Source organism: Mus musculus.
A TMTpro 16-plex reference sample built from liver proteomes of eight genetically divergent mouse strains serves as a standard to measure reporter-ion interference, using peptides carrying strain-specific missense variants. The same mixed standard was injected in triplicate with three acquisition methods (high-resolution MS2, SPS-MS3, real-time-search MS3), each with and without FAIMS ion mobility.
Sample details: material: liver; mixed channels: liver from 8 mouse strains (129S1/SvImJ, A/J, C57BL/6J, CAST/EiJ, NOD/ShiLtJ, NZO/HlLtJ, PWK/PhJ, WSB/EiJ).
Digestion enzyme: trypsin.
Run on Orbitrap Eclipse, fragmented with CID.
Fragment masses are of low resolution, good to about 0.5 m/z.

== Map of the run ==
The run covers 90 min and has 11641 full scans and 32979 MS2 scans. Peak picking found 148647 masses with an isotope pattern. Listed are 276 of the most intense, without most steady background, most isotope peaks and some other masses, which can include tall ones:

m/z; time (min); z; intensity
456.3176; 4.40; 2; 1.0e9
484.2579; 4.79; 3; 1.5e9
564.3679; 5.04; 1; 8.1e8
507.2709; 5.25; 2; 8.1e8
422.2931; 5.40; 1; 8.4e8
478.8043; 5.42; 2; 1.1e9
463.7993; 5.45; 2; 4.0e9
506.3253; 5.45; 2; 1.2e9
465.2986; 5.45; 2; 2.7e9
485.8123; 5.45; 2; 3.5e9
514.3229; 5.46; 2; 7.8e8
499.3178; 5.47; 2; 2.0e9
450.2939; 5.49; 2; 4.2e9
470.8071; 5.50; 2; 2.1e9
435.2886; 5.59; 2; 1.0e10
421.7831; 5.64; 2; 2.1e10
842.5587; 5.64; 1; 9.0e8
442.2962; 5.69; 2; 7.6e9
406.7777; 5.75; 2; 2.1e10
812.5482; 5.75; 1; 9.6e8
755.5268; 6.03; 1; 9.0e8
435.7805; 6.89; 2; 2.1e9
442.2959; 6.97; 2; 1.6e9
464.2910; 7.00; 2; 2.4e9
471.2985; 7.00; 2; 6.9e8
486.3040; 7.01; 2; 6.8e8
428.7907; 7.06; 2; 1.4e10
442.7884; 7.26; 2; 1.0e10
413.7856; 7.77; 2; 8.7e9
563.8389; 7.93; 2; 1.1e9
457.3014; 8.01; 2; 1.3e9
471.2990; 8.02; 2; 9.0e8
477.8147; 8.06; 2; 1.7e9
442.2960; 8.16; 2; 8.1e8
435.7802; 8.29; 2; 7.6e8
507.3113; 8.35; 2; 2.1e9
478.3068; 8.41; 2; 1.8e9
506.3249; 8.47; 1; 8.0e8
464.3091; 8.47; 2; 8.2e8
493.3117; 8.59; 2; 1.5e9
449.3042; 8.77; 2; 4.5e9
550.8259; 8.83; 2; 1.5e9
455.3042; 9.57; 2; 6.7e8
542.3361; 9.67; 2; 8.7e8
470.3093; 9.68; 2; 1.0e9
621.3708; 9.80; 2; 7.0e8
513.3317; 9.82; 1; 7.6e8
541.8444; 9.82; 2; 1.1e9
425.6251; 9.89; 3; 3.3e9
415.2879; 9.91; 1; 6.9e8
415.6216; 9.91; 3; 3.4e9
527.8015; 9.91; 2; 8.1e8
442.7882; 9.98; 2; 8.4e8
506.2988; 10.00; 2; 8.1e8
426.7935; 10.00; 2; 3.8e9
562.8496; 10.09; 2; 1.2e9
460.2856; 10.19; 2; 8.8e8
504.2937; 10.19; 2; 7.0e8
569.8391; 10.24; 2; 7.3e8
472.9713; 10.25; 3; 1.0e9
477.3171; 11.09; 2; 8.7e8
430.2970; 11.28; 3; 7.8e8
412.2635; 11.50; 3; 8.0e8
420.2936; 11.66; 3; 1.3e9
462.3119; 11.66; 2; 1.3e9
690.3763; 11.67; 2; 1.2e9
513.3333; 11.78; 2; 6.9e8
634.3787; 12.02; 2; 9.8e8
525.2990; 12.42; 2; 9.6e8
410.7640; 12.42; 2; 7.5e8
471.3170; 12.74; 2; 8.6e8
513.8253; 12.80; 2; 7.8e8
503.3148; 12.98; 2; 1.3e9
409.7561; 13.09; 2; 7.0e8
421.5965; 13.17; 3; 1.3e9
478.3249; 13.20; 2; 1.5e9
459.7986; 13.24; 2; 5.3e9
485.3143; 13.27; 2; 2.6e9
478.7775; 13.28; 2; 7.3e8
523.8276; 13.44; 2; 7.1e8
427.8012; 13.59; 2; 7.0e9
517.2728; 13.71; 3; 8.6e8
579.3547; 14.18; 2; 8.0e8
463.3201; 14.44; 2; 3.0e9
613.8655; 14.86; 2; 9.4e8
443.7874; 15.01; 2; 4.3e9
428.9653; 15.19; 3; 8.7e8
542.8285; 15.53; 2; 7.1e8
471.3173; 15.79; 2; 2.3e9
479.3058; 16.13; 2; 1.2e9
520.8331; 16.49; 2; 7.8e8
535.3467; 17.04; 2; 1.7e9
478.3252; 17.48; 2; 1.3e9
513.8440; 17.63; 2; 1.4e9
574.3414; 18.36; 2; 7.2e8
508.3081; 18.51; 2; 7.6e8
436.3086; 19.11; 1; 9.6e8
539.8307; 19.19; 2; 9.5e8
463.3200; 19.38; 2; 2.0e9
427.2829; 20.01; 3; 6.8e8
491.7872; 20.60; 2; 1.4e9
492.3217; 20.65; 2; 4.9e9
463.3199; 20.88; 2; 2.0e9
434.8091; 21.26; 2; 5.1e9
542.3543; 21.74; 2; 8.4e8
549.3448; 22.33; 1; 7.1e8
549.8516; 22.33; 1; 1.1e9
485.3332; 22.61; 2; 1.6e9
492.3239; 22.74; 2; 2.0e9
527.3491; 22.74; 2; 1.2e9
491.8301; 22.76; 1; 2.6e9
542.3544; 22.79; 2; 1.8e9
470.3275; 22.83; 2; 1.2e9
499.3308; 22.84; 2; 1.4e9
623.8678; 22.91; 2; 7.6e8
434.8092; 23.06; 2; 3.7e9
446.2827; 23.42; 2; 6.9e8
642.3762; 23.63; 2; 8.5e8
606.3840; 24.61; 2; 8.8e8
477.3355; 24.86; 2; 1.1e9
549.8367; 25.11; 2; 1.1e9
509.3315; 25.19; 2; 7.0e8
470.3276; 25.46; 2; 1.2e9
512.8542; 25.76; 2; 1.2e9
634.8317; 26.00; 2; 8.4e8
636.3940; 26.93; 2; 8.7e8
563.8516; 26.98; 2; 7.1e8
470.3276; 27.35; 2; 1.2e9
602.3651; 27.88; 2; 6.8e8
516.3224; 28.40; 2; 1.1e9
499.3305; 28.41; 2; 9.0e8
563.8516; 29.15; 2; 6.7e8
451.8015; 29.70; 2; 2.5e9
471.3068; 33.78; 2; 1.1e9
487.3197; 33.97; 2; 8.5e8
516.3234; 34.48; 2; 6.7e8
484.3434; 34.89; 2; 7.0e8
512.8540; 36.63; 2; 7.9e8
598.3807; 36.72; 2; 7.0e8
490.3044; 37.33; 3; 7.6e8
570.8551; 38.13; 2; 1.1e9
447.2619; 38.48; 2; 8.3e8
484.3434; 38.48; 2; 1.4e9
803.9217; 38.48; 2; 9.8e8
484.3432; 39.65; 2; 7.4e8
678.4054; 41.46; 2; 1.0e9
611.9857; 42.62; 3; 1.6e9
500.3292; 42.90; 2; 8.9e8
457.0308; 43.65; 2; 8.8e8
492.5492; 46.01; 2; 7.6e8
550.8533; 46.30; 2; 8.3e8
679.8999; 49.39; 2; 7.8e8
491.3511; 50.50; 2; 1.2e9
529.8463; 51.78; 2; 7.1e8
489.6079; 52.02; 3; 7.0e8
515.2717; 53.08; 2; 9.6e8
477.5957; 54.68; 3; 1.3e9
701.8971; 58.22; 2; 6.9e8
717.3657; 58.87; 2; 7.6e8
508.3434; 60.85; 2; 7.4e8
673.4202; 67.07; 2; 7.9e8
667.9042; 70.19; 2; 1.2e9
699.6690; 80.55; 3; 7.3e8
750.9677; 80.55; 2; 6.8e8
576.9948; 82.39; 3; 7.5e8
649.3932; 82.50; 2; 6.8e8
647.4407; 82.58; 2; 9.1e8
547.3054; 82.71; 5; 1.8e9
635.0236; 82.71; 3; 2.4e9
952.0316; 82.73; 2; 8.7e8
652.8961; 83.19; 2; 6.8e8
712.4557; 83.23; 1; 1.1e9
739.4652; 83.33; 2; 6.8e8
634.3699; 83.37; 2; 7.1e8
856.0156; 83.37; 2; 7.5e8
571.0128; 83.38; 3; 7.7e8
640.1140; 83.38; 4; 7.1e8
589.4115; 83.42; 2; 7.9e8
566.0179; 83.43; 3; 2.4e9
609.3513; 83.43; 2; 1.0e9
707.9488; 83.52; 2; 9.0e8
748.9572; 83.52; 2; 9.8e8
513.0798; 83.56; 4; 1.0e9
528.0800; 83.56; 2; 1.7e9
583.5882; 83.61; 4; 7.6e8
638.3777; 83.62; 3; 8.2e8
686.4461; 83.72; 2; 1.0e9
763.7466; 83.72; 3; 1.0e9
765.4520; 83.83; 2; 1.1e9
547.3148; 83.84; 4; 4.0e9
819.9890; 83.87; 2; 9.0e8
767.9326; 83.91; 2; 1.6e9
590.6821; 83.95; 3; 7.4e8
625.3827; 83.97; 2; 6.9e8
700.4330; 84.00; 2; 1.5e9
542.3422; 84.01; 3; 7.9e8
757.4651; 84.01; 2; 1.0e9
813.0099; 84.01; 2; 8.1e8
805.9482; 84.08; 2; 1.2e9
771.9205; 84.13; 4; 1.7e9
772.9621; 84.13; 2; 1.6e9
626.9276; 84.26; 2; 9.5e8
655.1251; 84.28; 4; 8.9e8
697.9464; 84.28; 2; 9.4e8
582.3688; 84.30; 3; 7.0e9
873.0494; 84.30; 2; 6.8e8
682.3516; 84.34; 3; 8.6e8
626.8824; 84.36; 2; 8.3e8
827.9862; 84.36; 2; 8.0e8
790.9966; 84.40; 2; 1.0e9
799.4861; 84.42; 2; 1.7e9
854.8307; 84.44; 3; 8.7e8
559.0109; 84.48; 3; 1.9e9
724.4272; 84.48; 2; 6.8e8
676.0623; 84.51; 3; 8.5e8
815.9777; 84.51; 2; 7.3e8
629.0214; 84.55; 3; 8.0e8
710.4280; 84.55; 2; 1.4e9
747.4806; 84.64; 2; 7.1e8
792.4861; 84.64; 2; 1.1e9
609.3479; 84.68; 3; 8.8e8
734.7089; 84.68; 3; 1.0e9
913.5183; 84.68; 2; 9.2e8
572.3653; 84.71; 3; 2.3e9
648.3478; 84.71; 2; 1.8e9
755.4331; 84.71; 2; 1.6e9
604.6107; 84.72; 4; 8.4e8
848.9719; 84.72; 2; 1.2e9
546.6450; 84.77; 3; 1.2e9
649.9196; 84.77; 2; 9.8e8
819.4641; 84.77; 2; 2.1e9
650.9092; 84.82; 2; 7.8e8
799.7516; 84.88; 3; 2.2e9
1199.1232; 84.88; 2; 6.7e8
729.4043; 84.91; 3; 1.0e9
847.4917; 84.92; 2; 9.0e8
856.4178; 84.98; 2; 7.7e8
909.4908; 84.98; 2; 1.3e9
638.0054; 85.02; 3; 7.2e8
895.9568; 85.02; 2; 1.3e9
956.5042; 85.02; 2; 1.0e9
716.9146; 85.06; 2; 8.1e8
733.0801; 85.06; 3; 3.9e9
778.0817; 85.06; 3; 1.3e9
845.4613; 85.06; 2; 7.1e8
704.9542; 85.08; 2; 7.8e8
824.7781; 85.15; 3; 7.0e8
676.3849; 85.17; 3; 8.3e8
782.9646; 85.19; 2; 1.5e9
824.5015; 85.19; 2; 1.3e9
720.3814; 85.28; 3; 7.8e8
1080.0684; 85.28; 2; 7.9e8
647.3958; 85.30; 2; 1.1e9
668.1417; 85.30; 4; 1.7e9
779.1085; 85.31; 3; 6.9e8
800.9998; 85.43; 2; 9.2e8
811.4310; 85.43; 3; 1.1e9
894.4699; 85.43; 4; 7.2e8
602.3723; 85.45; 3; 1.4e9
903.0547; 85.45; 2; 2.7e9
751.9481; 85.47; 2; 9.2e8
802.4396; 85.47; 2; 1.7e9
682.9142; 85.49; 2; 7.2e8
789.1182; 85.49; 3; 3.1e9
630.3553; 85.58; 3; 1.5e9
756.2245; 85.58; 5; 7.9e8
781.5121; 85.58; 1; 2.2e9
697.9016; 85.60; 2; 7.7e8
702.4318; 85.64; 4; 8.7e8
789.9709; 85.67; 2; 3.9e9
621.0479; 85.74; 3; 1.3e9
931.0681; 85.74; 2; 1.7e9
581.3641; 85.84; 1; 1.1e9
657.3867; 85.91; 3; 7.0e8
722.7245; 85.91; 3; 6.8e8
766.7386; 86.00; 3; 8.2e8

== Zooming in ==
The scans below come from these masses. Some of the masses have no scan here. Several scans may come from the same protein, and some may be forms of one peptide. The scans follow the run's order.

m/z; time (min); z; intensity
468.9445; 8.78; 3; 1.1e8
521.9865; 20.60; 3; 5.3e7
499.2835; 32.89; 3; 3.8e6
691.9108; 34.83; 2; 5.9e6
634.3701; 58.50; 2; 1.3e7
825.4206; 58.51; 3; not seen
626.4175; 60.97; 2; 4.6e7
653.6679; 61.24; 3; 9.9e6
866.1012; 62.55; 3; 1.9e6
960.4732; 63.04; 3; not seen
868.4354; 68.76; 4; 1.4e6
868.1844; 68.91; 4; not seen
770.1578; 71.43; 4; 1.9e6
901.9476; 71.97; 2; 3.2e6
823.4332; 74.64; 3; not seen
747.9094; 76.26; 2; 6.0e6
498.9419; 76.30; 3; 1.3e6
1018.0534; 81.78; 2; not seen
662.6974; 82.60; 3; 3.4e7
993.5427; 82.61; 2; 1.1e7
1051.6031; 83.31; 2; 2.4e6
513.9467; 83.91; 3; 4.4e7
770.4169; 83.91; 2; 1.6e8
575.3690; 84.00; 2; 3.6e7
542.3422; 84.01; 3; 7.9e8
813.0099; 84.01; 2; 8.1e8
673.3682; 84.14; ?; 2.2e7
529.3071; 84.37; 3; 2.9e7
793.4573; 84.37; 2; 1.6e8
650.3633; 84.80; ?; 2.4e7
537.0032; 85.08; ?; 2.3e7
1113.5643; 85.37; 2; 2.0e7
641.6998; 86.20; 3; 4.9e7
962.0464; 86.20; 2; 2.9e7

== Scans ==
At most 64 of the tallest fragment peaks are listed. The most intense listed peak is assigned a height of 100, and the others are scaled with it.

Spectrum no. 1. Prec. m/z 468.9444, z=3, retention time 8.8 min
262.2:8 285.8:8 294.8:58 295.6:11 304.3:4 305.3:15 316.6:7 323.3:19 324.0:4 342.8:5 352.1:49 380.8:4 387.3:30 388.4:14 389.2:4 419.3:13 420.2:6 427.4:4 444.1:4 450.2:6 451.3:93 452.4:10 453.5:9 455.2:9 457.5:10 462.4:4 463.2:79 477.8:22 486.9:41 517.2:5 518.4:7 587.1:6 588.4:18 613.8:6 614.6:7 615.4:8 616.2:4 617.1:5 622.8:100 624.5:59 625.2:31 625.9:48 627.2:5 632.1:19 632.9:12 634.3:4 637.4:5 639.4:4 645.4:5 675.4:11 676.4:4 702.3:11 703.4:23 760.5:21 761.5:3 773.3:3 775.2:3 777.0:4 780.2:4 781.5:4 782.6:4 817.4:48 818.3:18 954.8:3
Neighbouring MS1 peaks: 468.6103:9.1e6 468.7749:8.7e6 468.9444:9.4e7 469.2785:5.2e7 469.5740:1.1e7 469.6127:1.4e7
Best candidate: (+304.21)-NVNAGGHK(+304.21) [very high, 99%]
Annotation: y1+ = 451.3, prec-H2O+++ = 463.2, y2++ = 294.8, b4++ or y4++ = 352.1, b6+ = 817.4, y5++ = 387.3, b4+ = 703.4, b7++ = 477.8, b5+ = 760.5, y3++ = 323.3, y2+ = 588.4, b6+ iso1 = 818.3, b1+ = 419.3, y4+ = 702.3, y1+ iso1 = 452.4, b2+ = 518.4, y3+ = 645.4, b5++ = 380.8, b5+ iso1 = 761.5

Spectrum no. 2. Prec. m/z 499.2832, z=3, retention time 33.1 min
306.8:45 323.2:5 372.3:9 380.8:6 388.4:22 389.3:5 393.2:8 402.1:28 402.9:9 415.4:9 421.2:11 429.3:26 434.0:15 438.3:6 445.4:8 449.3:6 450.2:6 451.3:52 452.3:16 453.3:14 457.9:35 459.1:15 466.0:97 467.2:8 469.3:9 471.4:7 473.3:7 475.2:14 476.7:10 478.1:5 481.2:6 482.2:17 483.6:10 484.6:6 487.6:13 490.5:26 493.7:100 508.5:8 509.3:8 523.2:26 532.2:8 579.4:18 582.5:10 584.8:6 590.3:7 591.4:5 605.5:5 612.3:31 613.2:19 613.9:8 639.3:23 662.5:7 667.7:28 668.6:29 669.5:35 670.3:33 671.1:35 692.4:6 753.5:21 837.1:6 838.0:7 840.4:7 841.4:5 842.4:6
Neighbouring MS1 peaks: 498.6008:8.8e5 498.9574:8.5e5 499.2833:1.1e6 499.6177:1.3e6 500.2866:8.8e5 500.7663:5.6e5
Best candidate: (+304.21)-VAHMNGMK(+304.21) [very high, 98%]
Annotation: y1+ = 451.3, b3++ = 306.8, b6++ = 457.9, b3+ = 612.3, b5++ = 429.3, b7++ = 523.2, y3+ = 639.3, y4+ = 753.5, y1+ iso1 = 452.3, b2+ = 475.2, y2+ = 582.5, b4++ = 372.3

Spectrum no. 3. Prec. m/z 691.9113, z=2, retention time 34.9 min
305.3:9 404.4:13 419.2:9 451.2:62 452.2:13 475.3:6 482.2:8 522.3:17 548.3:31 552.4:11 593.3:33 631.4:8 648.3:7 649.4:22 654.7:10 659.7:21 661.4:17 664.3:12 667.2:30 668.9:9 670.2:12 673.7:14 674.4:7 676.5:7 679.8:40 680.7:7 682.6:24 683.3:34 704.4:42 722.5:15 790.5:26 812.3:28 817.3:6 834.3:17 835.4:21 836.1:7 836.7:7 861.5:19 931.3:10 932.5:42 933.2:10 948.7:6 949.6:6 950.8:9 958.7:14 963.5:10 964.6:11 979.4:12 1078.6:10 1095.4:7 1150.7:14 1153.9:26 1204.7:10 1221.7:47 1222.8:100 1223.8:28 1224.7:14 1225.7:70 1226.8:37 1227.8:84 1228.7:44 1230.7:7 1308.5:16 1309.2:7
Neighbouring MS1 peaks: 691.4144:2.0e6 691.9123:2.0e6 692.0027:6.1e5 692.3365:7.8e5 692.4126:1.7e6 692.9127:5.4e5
Best candidate: (+304.21)-NELEAAK(+304.21) [very high, 99%]
Annotation: y1+ = 451.2, b6+ = 932.5, prec-H2O++ = 683.3, y3+ = 593.3, b2+ = 548.3, b4+ = 790.5, y5+ = 835.4, b5+ = 861.5, y2+ = 522.3, b3+ = 661.4, y4+ = 722.5, y1+ iso1 = 452.2, y6+ = 964.6, b1+ = 419.2

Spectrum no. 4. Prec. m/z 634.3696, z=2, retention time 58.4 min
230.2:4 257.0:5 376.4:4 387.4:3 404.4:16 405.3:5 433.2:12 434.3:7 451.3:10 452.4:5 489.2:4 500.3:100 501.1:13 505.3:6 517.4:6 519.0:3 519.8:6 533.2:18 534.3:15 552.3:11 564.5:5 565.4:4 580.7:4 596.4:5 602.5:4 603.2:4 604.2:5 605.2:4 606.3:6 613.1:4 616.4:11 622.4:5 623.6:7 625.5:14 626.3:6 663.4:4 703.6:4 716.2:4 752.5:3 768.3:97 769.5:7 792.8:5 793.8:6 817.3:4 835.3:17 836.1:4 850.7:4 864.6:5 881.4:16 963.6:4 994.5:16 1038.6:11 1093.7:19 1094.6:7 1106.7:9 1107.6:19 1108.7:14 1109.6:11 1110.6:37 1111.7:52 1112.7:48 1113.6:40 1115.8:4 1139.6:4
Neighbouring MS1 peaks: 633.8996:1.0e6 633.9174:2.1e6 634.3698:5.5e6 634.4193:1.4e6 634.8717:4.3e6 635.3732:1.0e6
Best candidate: (+304.21)-QYGDILVR [very high, 98%]
Annotation: y4+ = 500.3, b4+ = 768.3, b7+ = 1093.7, y7+ = 835.3, b6+ = 994.5, b5+ = 881.4, prec-H2O++ = 625.5, y4+ iso1 = 501.1, b1+ = 433.2, b4+ iso1 = 769.5, b7+ iso1 = 1094.6, y7-H2O+ = 817.3, y7+ iso1 = 836.1

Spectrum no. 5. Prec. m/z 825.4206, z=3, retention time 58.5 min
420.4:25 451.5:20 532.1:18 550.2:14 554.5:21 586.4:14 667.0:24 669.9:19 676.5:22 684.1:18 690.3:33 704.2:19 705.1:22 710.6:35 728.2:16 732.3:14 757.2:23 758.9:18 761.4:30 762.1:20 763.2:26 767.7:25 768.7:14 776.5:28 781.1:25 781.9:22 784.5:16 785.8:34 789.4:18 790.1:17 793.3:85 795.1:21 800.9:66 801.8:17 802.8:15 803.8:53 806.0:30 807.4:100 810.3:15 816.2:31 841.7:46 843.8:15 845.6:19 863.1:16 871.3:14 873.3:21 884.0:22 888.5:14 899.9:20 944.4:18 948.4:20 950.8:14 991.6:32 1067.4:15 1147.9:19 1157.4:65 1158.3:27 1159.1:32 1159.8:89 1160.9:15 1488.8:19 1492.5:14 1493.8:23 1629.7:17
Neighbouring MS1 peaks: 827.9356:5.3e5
Best candidate: (+304.21)-DIQENYGQDYVHT(+27.99)QK(+304.21) [low, 40%]
Annotation: y10++ = 785.8, b1+ = 420.4, y8-H2O++ = 667.0, b12++ = 884.0, y1+ = 451.5, b13++ = 948.4, y4+ = 845.6, y5+ = 944.4, b11+ = 1629.7, b6+ = 1067.4

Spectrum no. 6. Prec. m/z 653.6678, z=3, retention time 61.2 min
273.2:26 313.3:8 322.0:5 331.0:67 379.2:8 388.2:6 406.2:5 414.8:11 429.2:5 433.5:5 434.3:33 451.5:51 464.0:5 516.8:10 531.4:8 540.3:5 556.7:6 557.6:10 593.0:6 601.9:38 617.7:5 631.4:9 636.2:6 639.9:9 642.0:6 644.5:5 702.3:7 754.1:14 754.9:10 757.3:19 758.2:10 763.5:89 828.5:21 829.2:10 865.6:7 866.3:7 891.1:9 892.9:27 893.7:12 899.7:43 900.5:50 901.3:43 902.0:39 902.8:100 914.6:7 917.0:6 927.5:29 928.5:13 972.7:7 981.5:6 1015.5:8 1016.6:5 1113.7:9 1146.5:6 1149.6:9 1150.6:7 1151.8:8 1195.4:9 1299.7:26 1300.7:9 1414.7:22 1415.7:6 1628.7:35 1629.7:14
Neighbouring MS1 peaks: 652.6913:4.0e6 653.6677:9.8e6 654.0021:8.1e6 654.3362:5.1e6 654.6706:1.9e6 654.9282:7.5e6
Best candidate: (+304.21)-EPPEAVWADDVDRR [very high, 99%]
Annotation: y13++ = 763.5, y5++ or y2+ = 331.0, y10++ = 601.9, b12+ = 1628.7, b1+ = 434.3, b6+ = 927.5, b13++ = 892.9, y4++ = 273.2, b9+ = 1299.7, b10+ = 1414.7, b5+ = 828.5, b12+ iso1 = 1629.7, b6+ iso1 = 928.5, y7-H2O++ or b5++ = 414.8, y8++ = 516.8, b7+ = 1113.7, b9+ iso1 = 1300.7, y8-NH3+ = 1015.5, b2+ = 531.4, y2-H2O+ = 313.3, b10+ iso1 = 1415.7, y6++ = 388.2, a1+ = 406.2, y3-NH3+ = 429.2, y8-NH3+ iso1 = 1016.6

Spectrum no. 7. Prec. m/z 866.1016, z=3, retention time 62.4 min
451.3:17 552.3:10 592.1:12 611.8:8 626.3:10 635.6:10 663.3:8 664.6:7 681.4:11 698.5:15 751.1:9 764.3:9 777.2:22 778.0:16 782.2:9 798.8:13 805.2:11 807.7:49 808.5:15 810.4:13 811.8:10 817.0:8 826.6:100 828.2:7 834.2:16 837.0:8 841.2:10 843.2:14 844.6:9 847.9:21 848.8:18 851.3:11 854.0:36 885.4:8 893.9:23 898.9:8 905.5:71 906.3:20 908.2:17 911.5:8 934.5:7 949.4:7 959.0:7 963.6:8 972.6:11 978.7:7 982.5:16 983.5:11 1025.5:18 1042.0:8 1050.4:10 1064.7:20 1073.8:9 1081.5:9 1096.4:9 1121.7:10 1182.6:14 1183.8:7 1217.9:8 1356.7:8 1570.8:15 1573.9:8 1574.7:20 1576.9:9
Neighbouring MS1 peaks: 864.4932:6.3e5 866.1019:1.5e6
Best candidate: (+304.21)-SENGLEFTSSGSANTET(+27.99)TK(+304.21) [moderate, 75%] / (+304.21)-SENGLEFTSSGSANTETT(+27.99)K(+304.21) [very low, 10%]
Annotation (top candidate): b15++ = 893.9, b18-H2O++ or b7-NH3+ = 1064.7, y6+ = 1025.5, y1+ = 451.3, b11-H2O++ = 698.5, b8+ = 1182.6, y4+ = 810.4, y3+ = 681.4, b5+ = 805.2, y2+ = 552.3, b9-H2O++ = 626.3, b9++ = 635.6, b7+ = 1081.5, y7+ = 1096.4, b12++ = 751.1, b18++ = 1073.8, b10+ = 1356.7, y9-H2O++ = 611.8, y5+ = 911.5, b16-H2O++ = 949.4, b6+ = 934.5

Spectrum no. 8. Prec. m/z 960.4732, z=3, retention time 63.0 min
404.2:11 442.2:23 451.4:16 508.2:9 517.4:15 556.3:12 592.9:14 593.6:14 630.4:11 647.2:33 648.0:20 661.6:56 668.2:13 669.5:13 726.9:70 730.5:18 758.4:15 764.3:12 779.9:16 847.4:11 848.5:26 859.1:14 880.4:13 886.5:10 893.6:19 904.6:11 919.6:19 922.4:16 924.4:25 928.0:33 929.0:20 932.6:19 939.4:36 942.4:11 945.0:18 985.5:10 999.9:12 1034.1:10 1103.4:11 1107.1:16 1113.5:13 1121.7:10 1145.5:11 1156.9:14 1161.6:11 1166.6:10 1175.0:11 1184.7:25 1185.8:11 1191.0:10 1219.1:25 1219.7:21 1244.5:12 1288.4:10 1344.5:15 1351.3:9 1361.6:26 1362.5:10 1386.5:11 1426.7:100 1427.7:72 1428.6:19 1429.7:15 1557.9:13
Best candidate: (+304.21)-HPEMADQAHMPYTNAVIHEVQR as its M+1 isotope [very high, 99%]
Annotation: y12+ = 1426.7, y12+ iso1 = 1427.7, b10++ = 726.9, b9++ = 661.6, y21++ = 1219.1, b8+ = 1184.7, b1+ = 442.2, b11+++ = 517.4, b8++ = 592.9, b7+ = 1113.5, y5+ or b3+ = 668.2, y13+ = 1557.9, y7+ = 880.4, b15++ = 999.9, y6-NH3+ = 764.3, b8+ iso1 = 1185.8, b18++ = 1175.0, b6+ = 985.5, y10+ = 1166.6

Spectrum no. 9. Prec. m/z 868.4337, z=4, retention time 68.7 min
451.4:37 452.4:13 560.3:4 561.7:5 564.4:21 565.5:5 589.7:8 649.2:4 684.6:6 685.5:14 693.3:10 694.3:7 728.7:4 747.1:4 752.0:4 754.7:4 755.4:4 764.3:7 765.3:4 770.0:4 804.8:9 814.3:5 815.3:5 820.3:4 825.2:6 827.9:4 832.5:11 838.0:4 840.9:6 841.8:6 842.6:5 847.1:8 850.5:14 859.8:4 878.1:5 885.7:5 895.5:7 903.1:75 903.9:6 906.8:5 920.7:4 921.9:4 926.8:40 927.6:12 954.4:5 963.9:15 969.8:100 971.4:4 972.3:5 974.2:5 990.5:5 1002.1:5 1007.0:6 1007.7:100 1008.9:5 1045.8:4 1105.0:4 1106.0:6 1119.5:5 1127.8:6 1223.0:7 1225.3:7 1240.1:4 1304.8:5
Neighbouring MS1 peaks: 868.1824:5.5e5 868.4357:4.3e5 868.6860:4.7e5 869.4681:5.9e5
Best candidate: (+304.21)-SSQASGMSEQASATC(+57.02)PPRDPEQVAELK(+304.21) as its M+1 isotope [moderate, 80%]
Annotation: y15++ = 1007.7, y1+ = 451.4, y2+ = 564.4, y14-NH3++ or y14-H2O++ = 963.9, y1+ iso1 = 452.4, y3+ = 693.3, y4+ = 764.3, y2+ iso1 = 565.5, b21++ = 1240.1

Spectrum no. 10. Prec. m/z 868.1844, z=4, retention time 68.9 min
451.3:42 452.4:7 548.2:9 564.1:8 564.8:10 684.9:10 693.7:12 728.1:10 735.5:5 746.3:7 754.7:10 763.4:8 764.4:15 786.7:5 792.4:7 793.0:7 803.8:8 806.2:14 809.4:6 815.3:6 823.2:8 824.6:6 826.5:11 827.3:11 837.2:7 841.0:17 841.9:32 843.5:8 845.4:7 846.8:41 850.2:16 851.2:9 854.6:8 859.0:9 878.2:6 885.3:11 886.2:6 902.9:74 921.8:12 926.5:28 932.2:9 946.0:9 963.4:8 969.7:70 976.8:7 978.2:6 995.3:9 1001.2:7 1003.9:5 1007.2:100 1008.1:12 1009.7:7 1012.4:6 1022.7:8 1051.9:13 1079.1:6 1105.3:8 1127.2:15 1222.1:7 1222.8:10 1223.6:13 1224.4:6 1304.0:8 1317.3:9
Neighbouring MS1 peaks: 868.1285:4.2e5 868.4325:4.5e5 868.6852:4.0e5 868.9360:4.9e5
Best candidate: (+304.21)-SSQASGMSEQASATC(+57.02)PPRDPEQVAELK(+304.21) [high, 90%]
Annotation: y22+++ = 902.9, y1+ or a2+ = 451.3, y12++ = 841.9, b13++ or y4+ = 764.4, b19++ = 1127.2, y16++ = 1051.9, y3+ = 693.7, b22++ = 1304.0

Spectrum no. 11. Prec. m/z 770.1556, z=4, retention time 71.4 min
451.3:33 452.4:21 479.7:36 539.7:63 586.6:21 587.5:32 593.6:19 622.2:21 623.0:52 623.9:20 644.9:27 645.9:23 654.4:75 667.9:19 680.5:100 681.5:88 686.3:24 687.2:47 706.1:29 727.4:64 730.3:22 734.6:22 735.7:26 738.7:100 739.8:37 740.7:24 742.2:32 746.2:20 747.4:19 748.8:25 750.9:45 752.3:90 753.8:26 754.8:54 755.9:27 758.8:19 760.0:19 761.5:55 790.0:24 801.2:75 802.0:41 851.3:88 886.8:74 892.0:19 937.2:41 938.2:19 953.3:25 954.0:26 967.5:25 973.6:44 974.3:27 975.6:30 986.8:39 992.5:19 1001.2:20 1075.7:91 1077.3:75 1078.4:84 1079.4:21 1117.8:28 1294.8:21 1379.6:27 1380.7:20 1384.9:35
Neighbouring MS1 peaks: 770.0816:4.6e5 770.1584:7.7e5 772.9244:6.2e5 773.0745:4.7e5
Best candidate: (+304.21)-C(+57.02)QNEQLQTAVTQQASQIQQ(+0.98)HK(+304.21) [very low, 15%] / (+304.21)-C(+57.02)QNEQLQTAVTQ(+0.98)QASQIQQHK(+304.21) [very low, 15%] / (+304.21)-C(+57.02)QN(+0.98)EQLQTAVTQQASQIQQHK(+304.21) [very low, 15%] / (+304.21)-C(+57.02)QNEQLQTAVTQQASQIQ(+0.98)QHK(+304.21) [very low, 15%]
Annotation (top candidate): b10++ = 738.7, y12++ = 851.3, y11++ = 801.2, y13++ = 886.8, y8++ = 623.0, y10++ = 750.9, y14++ = 937.2, y5++ = 479.7, y1+ = 451.3, y7++ = 587.5, b14++ = 953.3, y15++ = 1001.2, y15+++ = 667.9

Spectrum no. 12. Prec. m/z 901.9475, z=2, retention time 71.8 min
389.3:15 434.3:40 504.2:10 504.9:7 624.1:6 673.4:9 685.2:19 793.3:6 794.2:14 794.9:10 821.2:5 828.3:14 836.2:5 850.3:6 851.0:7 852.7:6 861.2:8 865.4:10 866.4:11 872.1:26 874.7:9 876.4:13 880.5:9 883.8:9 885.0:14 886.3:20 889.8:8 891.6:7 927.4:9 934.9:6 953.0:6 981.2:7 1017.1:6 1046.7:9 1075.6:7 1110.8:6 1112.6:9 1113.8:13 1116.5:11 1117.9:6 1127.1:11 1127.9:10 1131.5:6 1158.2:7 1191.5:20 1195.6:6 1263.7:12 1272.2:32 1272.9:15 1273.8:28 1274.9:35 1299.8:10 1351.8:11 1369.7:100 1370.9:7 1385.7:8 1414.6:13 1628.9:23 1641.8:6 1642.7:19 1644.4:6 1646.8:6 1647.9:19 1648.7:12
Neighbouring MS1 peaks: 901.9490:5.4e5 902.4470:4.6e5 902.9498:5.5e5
Relative to scan 6, the neutral mass is about 156.10 Da lighter. The peaks in common include that scan's b1+, b5+, b6+, b7+, b9+, b10+ and b12+.
Best candidate: (+304.21)-EPPEAVWADDVDR [very high, 99%]
Annotation: y12+ = 1369.7, b1+ = 434.3, y11+ = 1272.2, b12+ = 1628.9, y3+ = 389.3, b5+ = 828.3, y7+ = 876.4, b7+ = 1113.8, b10+ = 1414.6, b9+ = 1299.8, y4+ = 504.2, b6+ = 927.4, y9+ = 1046.7, y12+ iso1 = 1370.9

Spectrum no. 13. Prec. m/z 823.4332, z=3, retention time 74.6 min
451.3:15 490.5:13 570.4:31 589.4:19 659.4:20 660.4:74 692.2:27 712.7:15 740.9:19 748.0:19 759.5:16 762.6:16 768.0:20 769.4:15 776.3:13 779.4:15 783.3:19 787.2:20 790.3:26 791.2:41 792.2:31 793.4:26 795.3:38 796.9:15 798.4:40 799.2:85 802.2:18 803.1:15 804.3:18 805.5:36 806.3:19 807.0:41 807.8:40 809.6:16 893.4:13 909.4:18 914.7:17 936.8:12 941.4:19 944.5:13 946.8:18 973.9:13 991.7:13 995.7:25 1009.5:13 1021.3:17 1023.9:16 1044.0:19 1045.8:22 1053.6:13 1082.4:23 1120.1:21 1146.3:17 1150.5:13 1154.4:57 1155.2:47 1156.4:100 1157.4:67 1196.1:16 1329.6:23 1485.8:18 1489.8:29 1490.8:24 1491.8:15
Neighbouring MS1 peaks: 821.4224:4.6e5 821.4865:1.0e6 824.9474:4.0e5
Best candidate: none found

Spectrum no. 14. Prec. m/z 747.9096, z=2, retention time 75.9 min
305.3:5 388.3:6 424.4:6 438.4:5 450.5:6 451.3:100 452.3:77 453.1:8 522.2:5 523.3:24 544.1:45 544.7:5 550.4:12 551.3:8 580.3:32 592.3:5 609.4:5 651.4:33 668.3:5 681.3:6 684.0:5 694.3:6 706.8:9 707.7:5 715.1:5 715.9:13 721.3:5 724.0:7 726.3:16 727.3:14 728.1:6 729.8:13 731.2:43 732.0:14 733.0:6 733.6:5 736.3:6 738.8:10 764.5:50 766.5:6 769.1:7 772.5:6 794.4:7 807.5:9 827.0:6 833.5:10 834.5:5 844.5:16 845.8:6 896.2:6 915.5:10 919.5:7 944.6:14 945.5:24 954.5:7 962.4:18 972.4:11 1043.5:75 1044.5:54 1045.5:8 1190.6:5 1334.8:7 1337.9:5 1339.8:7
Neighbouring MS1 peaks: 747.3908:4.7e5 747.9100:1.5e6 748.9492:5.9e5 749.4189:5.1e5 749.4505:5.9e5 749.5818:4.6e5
Best candidate: (+304.21)-MSQYTEK(+304.21) [high, 90%]
Annotation: y1+ = 451.3, b3+ = 651.4, y2+ = 580.3, b2+ = 523.3, y4+ = 844.5, y5+ = 972.4, prec-H2O++ = 738.8, b5+ = 915.5, y5-H2O+ = 954.5, y3+ = 681.3

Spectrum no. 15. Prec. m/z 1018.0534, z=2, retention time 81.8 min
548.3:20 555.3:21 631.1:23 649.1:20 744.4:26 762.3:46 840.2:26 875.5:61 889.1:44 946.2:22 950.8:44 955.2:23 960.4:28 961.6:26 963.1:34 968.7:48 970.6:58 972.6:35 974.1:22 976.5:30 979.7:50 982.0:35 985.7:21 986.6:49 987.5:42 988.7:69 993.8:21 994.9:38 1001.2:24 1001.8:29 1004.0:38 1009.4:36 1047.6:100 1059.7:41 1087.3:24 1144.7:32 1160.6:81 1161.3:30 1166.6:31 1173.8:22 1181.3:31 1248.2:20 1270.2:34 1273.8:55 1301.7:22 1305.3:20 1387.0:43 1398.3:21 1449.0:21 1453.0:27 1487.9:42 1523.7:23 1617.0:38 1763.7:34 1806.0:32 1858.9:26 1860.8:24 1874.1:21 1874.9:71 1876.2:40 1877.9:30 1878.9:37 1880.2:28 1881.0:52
Best candidate: (+304.21)-NETIILANTENTELR [very high, 99%]
Annotation: y9+ = 1047.6, y10+ = 1160.6, b6+ = 988.7, b5+ = 875.5, b6-H2O+ = 970.6, y11+ = 1273.8, b4+ = 762.3, y12+ = 1387.0, y13+ = 1487.9, b7+ = 1059.7, y14+ = 1617.0, prec-H2O++ = 1009.4, y8+ = 976.5, b8+ = 1173.8, b2+ = 548.3

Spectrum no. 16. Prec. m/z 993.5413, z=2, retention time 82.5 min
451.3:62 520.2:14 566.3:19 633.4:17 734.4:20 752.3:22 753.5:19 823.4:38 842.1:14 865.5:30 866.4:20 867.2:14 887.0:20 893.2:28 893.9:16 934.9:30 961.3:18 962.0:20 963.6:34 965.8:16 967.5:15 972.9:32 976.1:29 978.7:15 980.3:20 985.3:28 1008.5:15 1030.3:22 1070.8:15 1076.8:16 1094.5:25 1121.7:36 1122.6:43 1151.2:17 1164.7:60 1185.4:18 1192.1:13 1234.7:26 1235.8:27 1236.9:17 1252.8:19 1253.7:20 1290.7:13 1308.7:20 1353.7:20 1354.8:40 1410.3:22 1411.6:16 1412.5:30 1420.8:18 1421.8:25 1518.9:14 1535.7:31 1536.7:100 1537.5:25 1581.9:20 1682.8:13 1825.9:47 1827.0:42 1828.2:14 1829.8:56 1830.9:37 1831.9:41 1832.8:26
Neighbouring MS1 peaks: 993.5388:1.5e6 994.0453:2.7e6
Best candidate: (+304.21)-TNITGSQDIWDK(+304.21) [very high, 99%]
Annotation: y1+ = 451.3, b8+ = 1121.7, b11+ = 1535.7, y4+ = 865.5, b9+ = 1234.7, y3+ = 752.3, b4+ or y3-H2O+ = 734.4, y9+ = 1353.7, y4+ iso1 = 866.4, y2+ = 566.3, b10+ = 1420.8, b3+ = 633.4, b2+ = 520.2

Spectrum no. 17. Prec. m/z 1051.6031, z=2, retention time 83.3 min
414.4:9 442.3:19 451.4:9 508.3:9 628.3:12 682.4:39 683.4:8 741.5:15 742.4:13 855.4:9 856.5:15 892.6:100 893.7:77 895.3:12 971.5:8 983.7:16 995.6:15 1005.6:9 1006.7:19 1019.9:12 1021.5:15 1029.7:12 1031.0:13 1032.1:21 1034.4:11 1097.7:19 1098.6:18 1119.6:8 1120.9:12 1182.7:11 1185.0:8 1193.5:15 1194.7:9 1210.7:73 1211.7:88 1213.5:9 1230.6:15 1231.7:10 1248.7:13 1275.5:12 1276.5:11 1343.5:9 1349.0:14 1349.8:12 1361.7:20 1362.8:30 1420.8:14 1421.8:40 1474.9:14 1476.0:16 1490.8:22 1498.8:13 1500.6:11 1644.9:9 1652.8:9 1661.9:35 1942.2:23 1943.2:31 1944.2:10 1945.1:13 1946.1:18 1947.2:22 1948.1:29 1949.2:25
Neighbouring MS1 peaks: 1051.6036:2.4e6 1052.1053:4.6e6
Best candidate: (+304.21)-HWLNQNLPISSGK(+304.21) [very high, 99%]
Annotation: y6+ = 892.6, b7+ = 1210.7, y4+ = 682.4, b10-NH3+ = 1490.8, y10+ = 1361.7, b6+ = 1097.7, b1+ = 442.3, b5+ = 983.7, b3+ = 741.5, b9+ = 1420.8, y11+ = 1474.9, b2+ = 628.3, a7+ = 1182.7, y1+ = 451.4, y7+ = 1005.6, a1+ = 414.4, b4+ = 855.4, y2+ = 508.3, y4+ iso1 = 683.4, y8+ = 1119.6

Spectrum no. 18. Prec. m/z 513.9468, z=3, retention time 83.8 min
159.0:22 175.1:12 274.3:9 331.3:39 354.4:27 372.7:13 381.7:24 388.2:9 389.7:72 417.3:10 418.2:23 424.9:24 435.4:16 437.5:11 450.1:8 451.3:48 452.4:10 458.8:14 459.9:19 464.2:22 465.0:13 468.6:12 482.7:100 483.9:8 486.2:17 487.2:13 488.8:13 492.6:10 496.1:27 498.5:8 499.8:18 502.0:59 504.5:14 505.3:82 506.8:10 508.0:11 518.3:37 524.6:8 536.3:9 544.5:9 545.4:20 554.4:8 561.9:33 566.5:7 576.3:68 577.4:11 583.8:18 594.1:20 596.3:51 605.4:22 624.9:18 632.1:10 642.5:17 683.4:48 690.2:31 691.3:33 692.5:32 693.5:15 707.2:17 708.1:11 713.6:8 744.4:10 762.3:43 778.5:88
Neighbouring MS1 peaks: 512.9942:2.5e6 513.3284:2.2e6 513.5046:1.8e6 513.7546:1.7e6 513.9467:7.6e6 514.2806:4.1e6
Best candidate: (+304.21)-SMALAWASSGVR [very high, 99%]
Annotation: b6++ = 482.7, b5+ = 778.5, y5+ = 505.3, y6+ = 576.3, b9-H2O++ = 596.3, b11++ = 683.4, y7+ = 762.3, y3+ = 331.3, b7++ = 518.3, b8++ = 561.9, y7++ = 381.7, y4+ = 418.2, b9++ = 605.4, imm. W = 159.0, b10-H2O++ = 624.9, y1+ = 175.1, prec-H2O+++ = 508.0, y6+ iso1 = 577.4, y8++ = 417.3, y2+ = 274.3

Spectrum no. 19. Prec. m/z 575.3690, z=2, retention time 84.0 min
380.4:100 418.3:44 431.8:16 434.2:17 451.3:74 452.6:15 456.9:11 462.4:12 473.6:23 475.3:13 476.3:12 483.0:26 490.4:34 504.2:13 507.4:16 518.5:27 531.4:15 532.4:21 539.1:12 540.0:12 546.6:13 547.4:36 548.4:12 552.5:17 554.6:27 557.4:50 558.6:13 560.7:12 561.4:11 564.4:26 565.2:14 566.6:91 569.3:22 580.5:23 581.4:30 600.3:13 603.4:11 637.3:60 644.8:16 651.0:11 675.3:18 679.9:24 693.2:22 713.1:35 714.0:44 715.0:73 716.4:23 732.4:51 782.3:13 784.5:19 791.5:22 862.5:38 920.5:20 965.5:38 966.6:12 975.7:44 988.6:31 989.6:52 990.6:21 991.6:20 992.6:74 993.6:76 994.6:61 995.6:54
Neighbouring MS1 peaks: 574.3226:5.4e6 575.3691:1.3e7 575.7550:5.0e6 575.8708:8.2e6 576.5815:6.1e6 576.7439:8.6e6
Best candidate: (+304.21)-LYPIAIR [high, 95%]
Annotation: prec-H2O++ = 566.6, y6+ = 732.4, b6+ = 975.7, b1+ = 418.3, b5+ = 862.5, b2+ = 581.4, y5+ = 569.3, b4+ = 791.5

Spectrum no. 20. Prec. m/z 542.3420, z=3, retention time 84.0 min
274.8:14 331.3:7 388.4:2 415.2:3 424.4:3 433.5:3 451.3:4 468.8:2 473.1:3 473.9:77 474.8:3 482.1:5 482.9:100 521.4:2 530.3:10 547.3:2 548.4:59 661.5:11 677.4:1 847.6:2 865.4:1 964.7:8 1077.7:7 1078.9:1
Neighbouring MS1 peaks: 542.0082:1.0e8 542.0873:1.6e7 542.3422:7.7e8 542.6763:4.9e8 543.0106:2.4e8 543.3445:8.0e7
Best candidate: (+304.21)-GTTITSVLPK(+304.21) [high, 90%] / (+304.21)-IENVTTVLK(+304.21) [very low, 5%]
Annotation (top candidate): b7++ = 482.9, b7-H2O++ = 473.9, y2+ = 548.4, y2++ = 274.8, y3+ = 661.5, y2-H2O+ or b8-H2O++ = 530.3, b7+ = 964.7, y3++ = 331.3, b8+ = 1077.7, y1+ = 451.3, y5-H2O++ = 415.2, b6++ = 433.5, b3-NH3+ = 547.3, y5+ = 847.6, b6+ = 865.4, b4+ = 677.4, b8+ iso1 = 1078.9

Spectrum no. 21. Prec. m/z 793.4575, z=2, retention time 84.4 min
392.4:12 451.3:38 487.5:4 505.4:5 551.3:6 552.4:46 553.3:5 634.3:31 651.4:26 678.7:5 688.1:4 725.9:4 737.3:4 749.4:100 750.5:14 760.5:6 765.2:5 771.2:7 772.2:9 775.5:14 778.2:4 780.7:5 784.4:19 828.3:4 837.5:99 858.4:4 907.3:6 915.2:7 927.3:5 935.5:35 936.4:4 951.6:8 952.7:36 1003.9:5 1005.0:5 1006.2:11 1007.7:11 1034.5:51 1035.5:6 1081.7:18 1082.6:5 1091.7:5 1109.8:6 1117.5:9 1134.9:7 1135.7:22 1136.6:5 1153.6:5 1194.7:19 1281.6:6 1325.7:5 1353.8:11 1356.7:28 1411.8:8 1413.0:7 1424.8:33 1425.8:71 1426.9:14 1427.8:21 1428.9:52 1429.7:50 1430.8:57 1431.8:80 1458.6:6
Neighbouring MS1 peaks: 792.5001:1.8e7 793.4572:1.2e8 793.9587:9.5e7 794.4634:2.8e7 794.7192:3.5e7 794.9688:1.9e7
Best candidate: (+304.21)-SLEDWVTK(+304.21) [very high, 99%]
Annotation: b4+ = 749.4, y4+ = 837.5, b6+ = 1034.5, y2+ = 552.4, y1+ = 451.3, y5+ = 952.7, b5+ = 935.5, b3+ = 634.3, y3+ = 651.4, b7+ = 1135.7, prec-H2O++ = 784.4, y7+ = 1194.7, y6+ = 1081.7, b4+ iso1 = 750.5, b1+ = 392.4, b7-H2O+ = 1117.5, b6+ iso1 = 1035.5, y2+ iso1 = 553.3, b2+ = 505.4, y6+ iso1 = 1082.6, b7+ iso1 = 1136.6, b5+ iso1 = 936.4

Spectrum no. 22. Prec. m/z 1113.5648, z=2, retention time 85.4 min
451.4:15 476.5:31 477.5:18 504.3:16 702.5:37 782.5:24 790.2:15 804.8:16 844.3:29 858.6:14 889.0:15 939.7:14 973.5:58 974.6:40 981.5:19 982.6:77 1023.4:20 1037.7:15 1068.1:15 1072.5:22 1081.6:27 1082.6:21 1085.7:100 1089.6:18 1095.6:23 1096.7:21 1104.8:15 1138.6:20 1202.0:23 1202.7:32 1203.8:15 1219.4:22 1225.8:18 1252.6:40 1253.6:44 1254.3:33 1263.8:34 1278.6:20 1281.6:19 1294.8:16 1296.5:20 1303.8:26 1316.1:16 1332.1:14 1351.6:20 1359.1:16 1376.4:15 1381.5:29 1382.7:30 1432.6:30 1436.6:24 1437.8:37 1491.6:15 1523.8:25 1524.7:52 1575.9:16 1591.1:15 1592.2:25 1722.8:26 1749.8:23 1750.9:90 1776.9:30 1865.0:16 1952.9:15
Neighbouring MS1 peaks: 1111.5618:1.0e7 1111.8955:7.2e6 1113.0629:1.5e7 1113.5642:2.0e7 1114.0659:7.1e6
Best candidate: (+304.21)-GNPESSFNDENLLMVVR as its M+1 isotope [moderate, 75%] / (+304.21)-GNPESSFN(+0.98)DENLLMVVR [very low, 5%]
Annotation (top candidate): y8+ = 973.5, b9+ = 1252.6, y8+ iso1 = 974.6, b4+ = 702.5, y10+ = 1202.7, b2+ = 476.5, b10+ = 1381.5, y13+ = 1523.8, y12+ = 1436.6, y15+ = 1749.8, b7+ = 1023.4, y4+ = 504.3, y10+ iso1 = 1203.8, b6-H2O+ = 858.6

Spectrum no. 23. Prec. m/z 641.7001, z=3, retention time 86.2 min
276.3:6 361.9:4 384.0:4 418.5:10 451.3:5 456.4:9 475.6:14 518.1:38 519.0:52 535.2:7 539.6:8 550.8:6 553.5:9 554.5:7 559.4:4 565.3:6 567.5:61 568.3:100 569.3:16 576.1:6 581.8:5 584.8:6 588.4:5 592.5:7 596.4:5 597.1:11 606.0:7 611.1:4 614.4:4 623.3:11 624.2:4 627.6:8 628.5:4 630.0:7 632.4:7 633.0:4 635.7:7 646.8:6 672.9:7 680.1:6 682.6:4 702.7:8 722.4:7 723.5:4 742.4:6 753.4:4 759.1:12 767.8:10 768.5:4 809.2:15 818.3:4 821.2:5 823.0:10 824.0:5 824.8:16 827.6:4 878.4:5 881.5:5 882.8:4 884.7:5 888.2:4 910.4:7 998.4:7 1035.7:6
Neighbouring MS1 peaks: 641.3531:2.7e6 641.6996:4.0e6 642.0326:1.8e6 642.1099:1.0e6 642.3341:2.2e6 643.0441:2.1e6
Best candidate: (+304.21)-SFIAILDNLLTENR [high, 90%]
Annotation: y4+ = 519.0, b12-H2O++ = 809.2, b6++ = 475.6, y3+ = 418.5, b2+ = 539.6, y5+ = 632.4, y5-H2O+ = 614.4

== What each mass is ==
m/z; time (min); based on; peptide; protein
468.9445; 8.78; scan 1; (+304.21)-NVNAGGHK(+304.21); Vdac1
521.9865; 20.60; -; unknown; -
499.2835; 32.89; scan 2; (+304.21)-VAHMNGMK(+304.21); Slc22a30
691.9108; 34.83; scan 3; (+304.21)-NELEAAK(+304.21); Slc22a30
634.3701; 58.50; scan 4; (+304.21)-QYGDILVR; Cyp3a25
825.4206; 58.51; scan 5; (+304.21)-DIQENYGQDYVHT(+27.99)QK(+304.21) (only a guess); Hsd17b2, if the peptide is right
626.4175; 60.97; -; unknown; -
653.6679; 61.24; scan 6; (+304.21)-EPPEAVWADDVDRR; Pklr
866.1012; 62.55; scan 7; (+304.21)-SENGLEFTSSGSANTET(+27.99)TK(+304.21) (site uncertain); Vdac1
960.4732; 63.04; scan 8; (+304.21)-HPEMADQAHMPYTNAVIHEVQR as its M+1 isotope; Cyp2d9
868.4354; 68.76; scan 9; (+304.21)-SSQASGMSEQASATC(+57.02)PPRDPEQVAELK(+304.21) as its M+1 isotope (uncertain); Uso1, if the peptide is right
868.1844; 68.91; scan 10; (+304.21)-SSQASGMSEQASATC(+57.02)PPRDPEQVAELK(+304.21); Uso1
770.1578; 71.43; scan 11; (+304.21)-C(+57.02)QNEQLQTAVTQQASQIQQ(+0.98)HK(+304.21) (only a guess); Uso1, if the peptide is right
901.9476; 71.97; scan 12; (+304.21)-EPPEAVWADDVDR; Pklr
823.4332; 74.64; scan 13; unknown; -
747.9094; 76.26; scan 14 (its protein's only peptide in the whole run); (+304.21)-MSQYTEK(+304.21); Pja2 (rests on one peptide)
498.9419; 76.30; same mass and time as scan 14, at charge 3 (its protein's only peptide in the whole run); (+304.21)-MSQYTEK(+304.21); Pja2 (rests on one peptide)
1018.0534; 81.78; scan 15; (+304.21)-NETIILANTENTELR; Twf1
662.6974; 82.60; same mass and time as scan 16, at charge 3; (+304.21)-TNITGSQDIWDK(+304.21); Hsd17b2
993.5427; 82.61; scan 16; (+304.21)-TNITGSQDIWDK(+304.21); Hsd17b2
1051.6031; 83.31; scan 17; (+304.21)-HWLNQNLPISSGK(+304.21); Mpst
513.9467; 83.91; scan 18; (+304.21)-SMALAWASSGVR; Pecr
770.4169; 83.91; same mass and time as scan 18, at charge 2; (+304.21)-SMALAWASSGVR; Pecr
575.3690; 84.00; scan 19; (+304.21)-LYPIAIR; Cyp3a25 (or a close relative)
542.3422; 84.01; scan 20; (+304.21)-GTTITSVLPK(+304.21); Cps1
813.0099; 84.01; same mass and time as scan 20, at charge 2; (+304.21)-GTTITSVLPK(+304.21); Cps1
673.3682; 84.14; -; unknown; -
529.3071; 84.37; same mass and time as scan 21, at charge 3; (+304.21)-SLEDWVTK(+304.21); Cyp2d10 (or a close relative)
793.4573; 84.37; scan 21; (+304.21)-SLEDWVTK(+304.21); Cyp2d10 (or a close relative)
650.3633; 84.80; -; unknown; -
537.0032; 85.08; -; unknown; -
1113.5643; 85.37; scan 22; (+304.21)-GNPESSFNDENLLMVVR as its M+1 isotope (uncertain); Cyp2d9
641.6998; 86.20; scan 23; (+304.21)-SFIAILDNLLTENR; Cyp2d9
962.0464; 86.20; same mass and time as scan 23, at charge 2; (+304.21)-SFIAILDNLLTENR; Cyp2d9

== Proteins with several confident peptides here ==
- Scans 1 and 7: 2 peptides of Non-selective voltage-gated ion channel VDAC1 (Vdac1, Q60932). These scans cover residues 48-66 and 280-287 of its 296 residues.
- Scans 2 and 3: 2 peptides of Solute carrier family 22, member 30 (Slc22a30, Q96LX3). These scans cover residues 302-309 and 326-332 of its 552 residues.
- Scans 4 and 19: 2 peptides of Cytochrome P450 3A25 (Cyp3a25, O09158). These scans cover residues 151-158 and 366-372 of its 503 residues. 1 of the peptides could also come from a close relative.
- Scans 6 and 12: 2 peptides of Pyruvate kinase PKLR (Pklr, P53657). These scans cover residues 519-532 of its 574 residues.
- Scans 8, 22 and 23: 3 peptides of Cytochrome P450 2D9 (Cyp2d9, P11714). These scans cover residues 249-262, 287-303 and 347-368 of its 504 residues.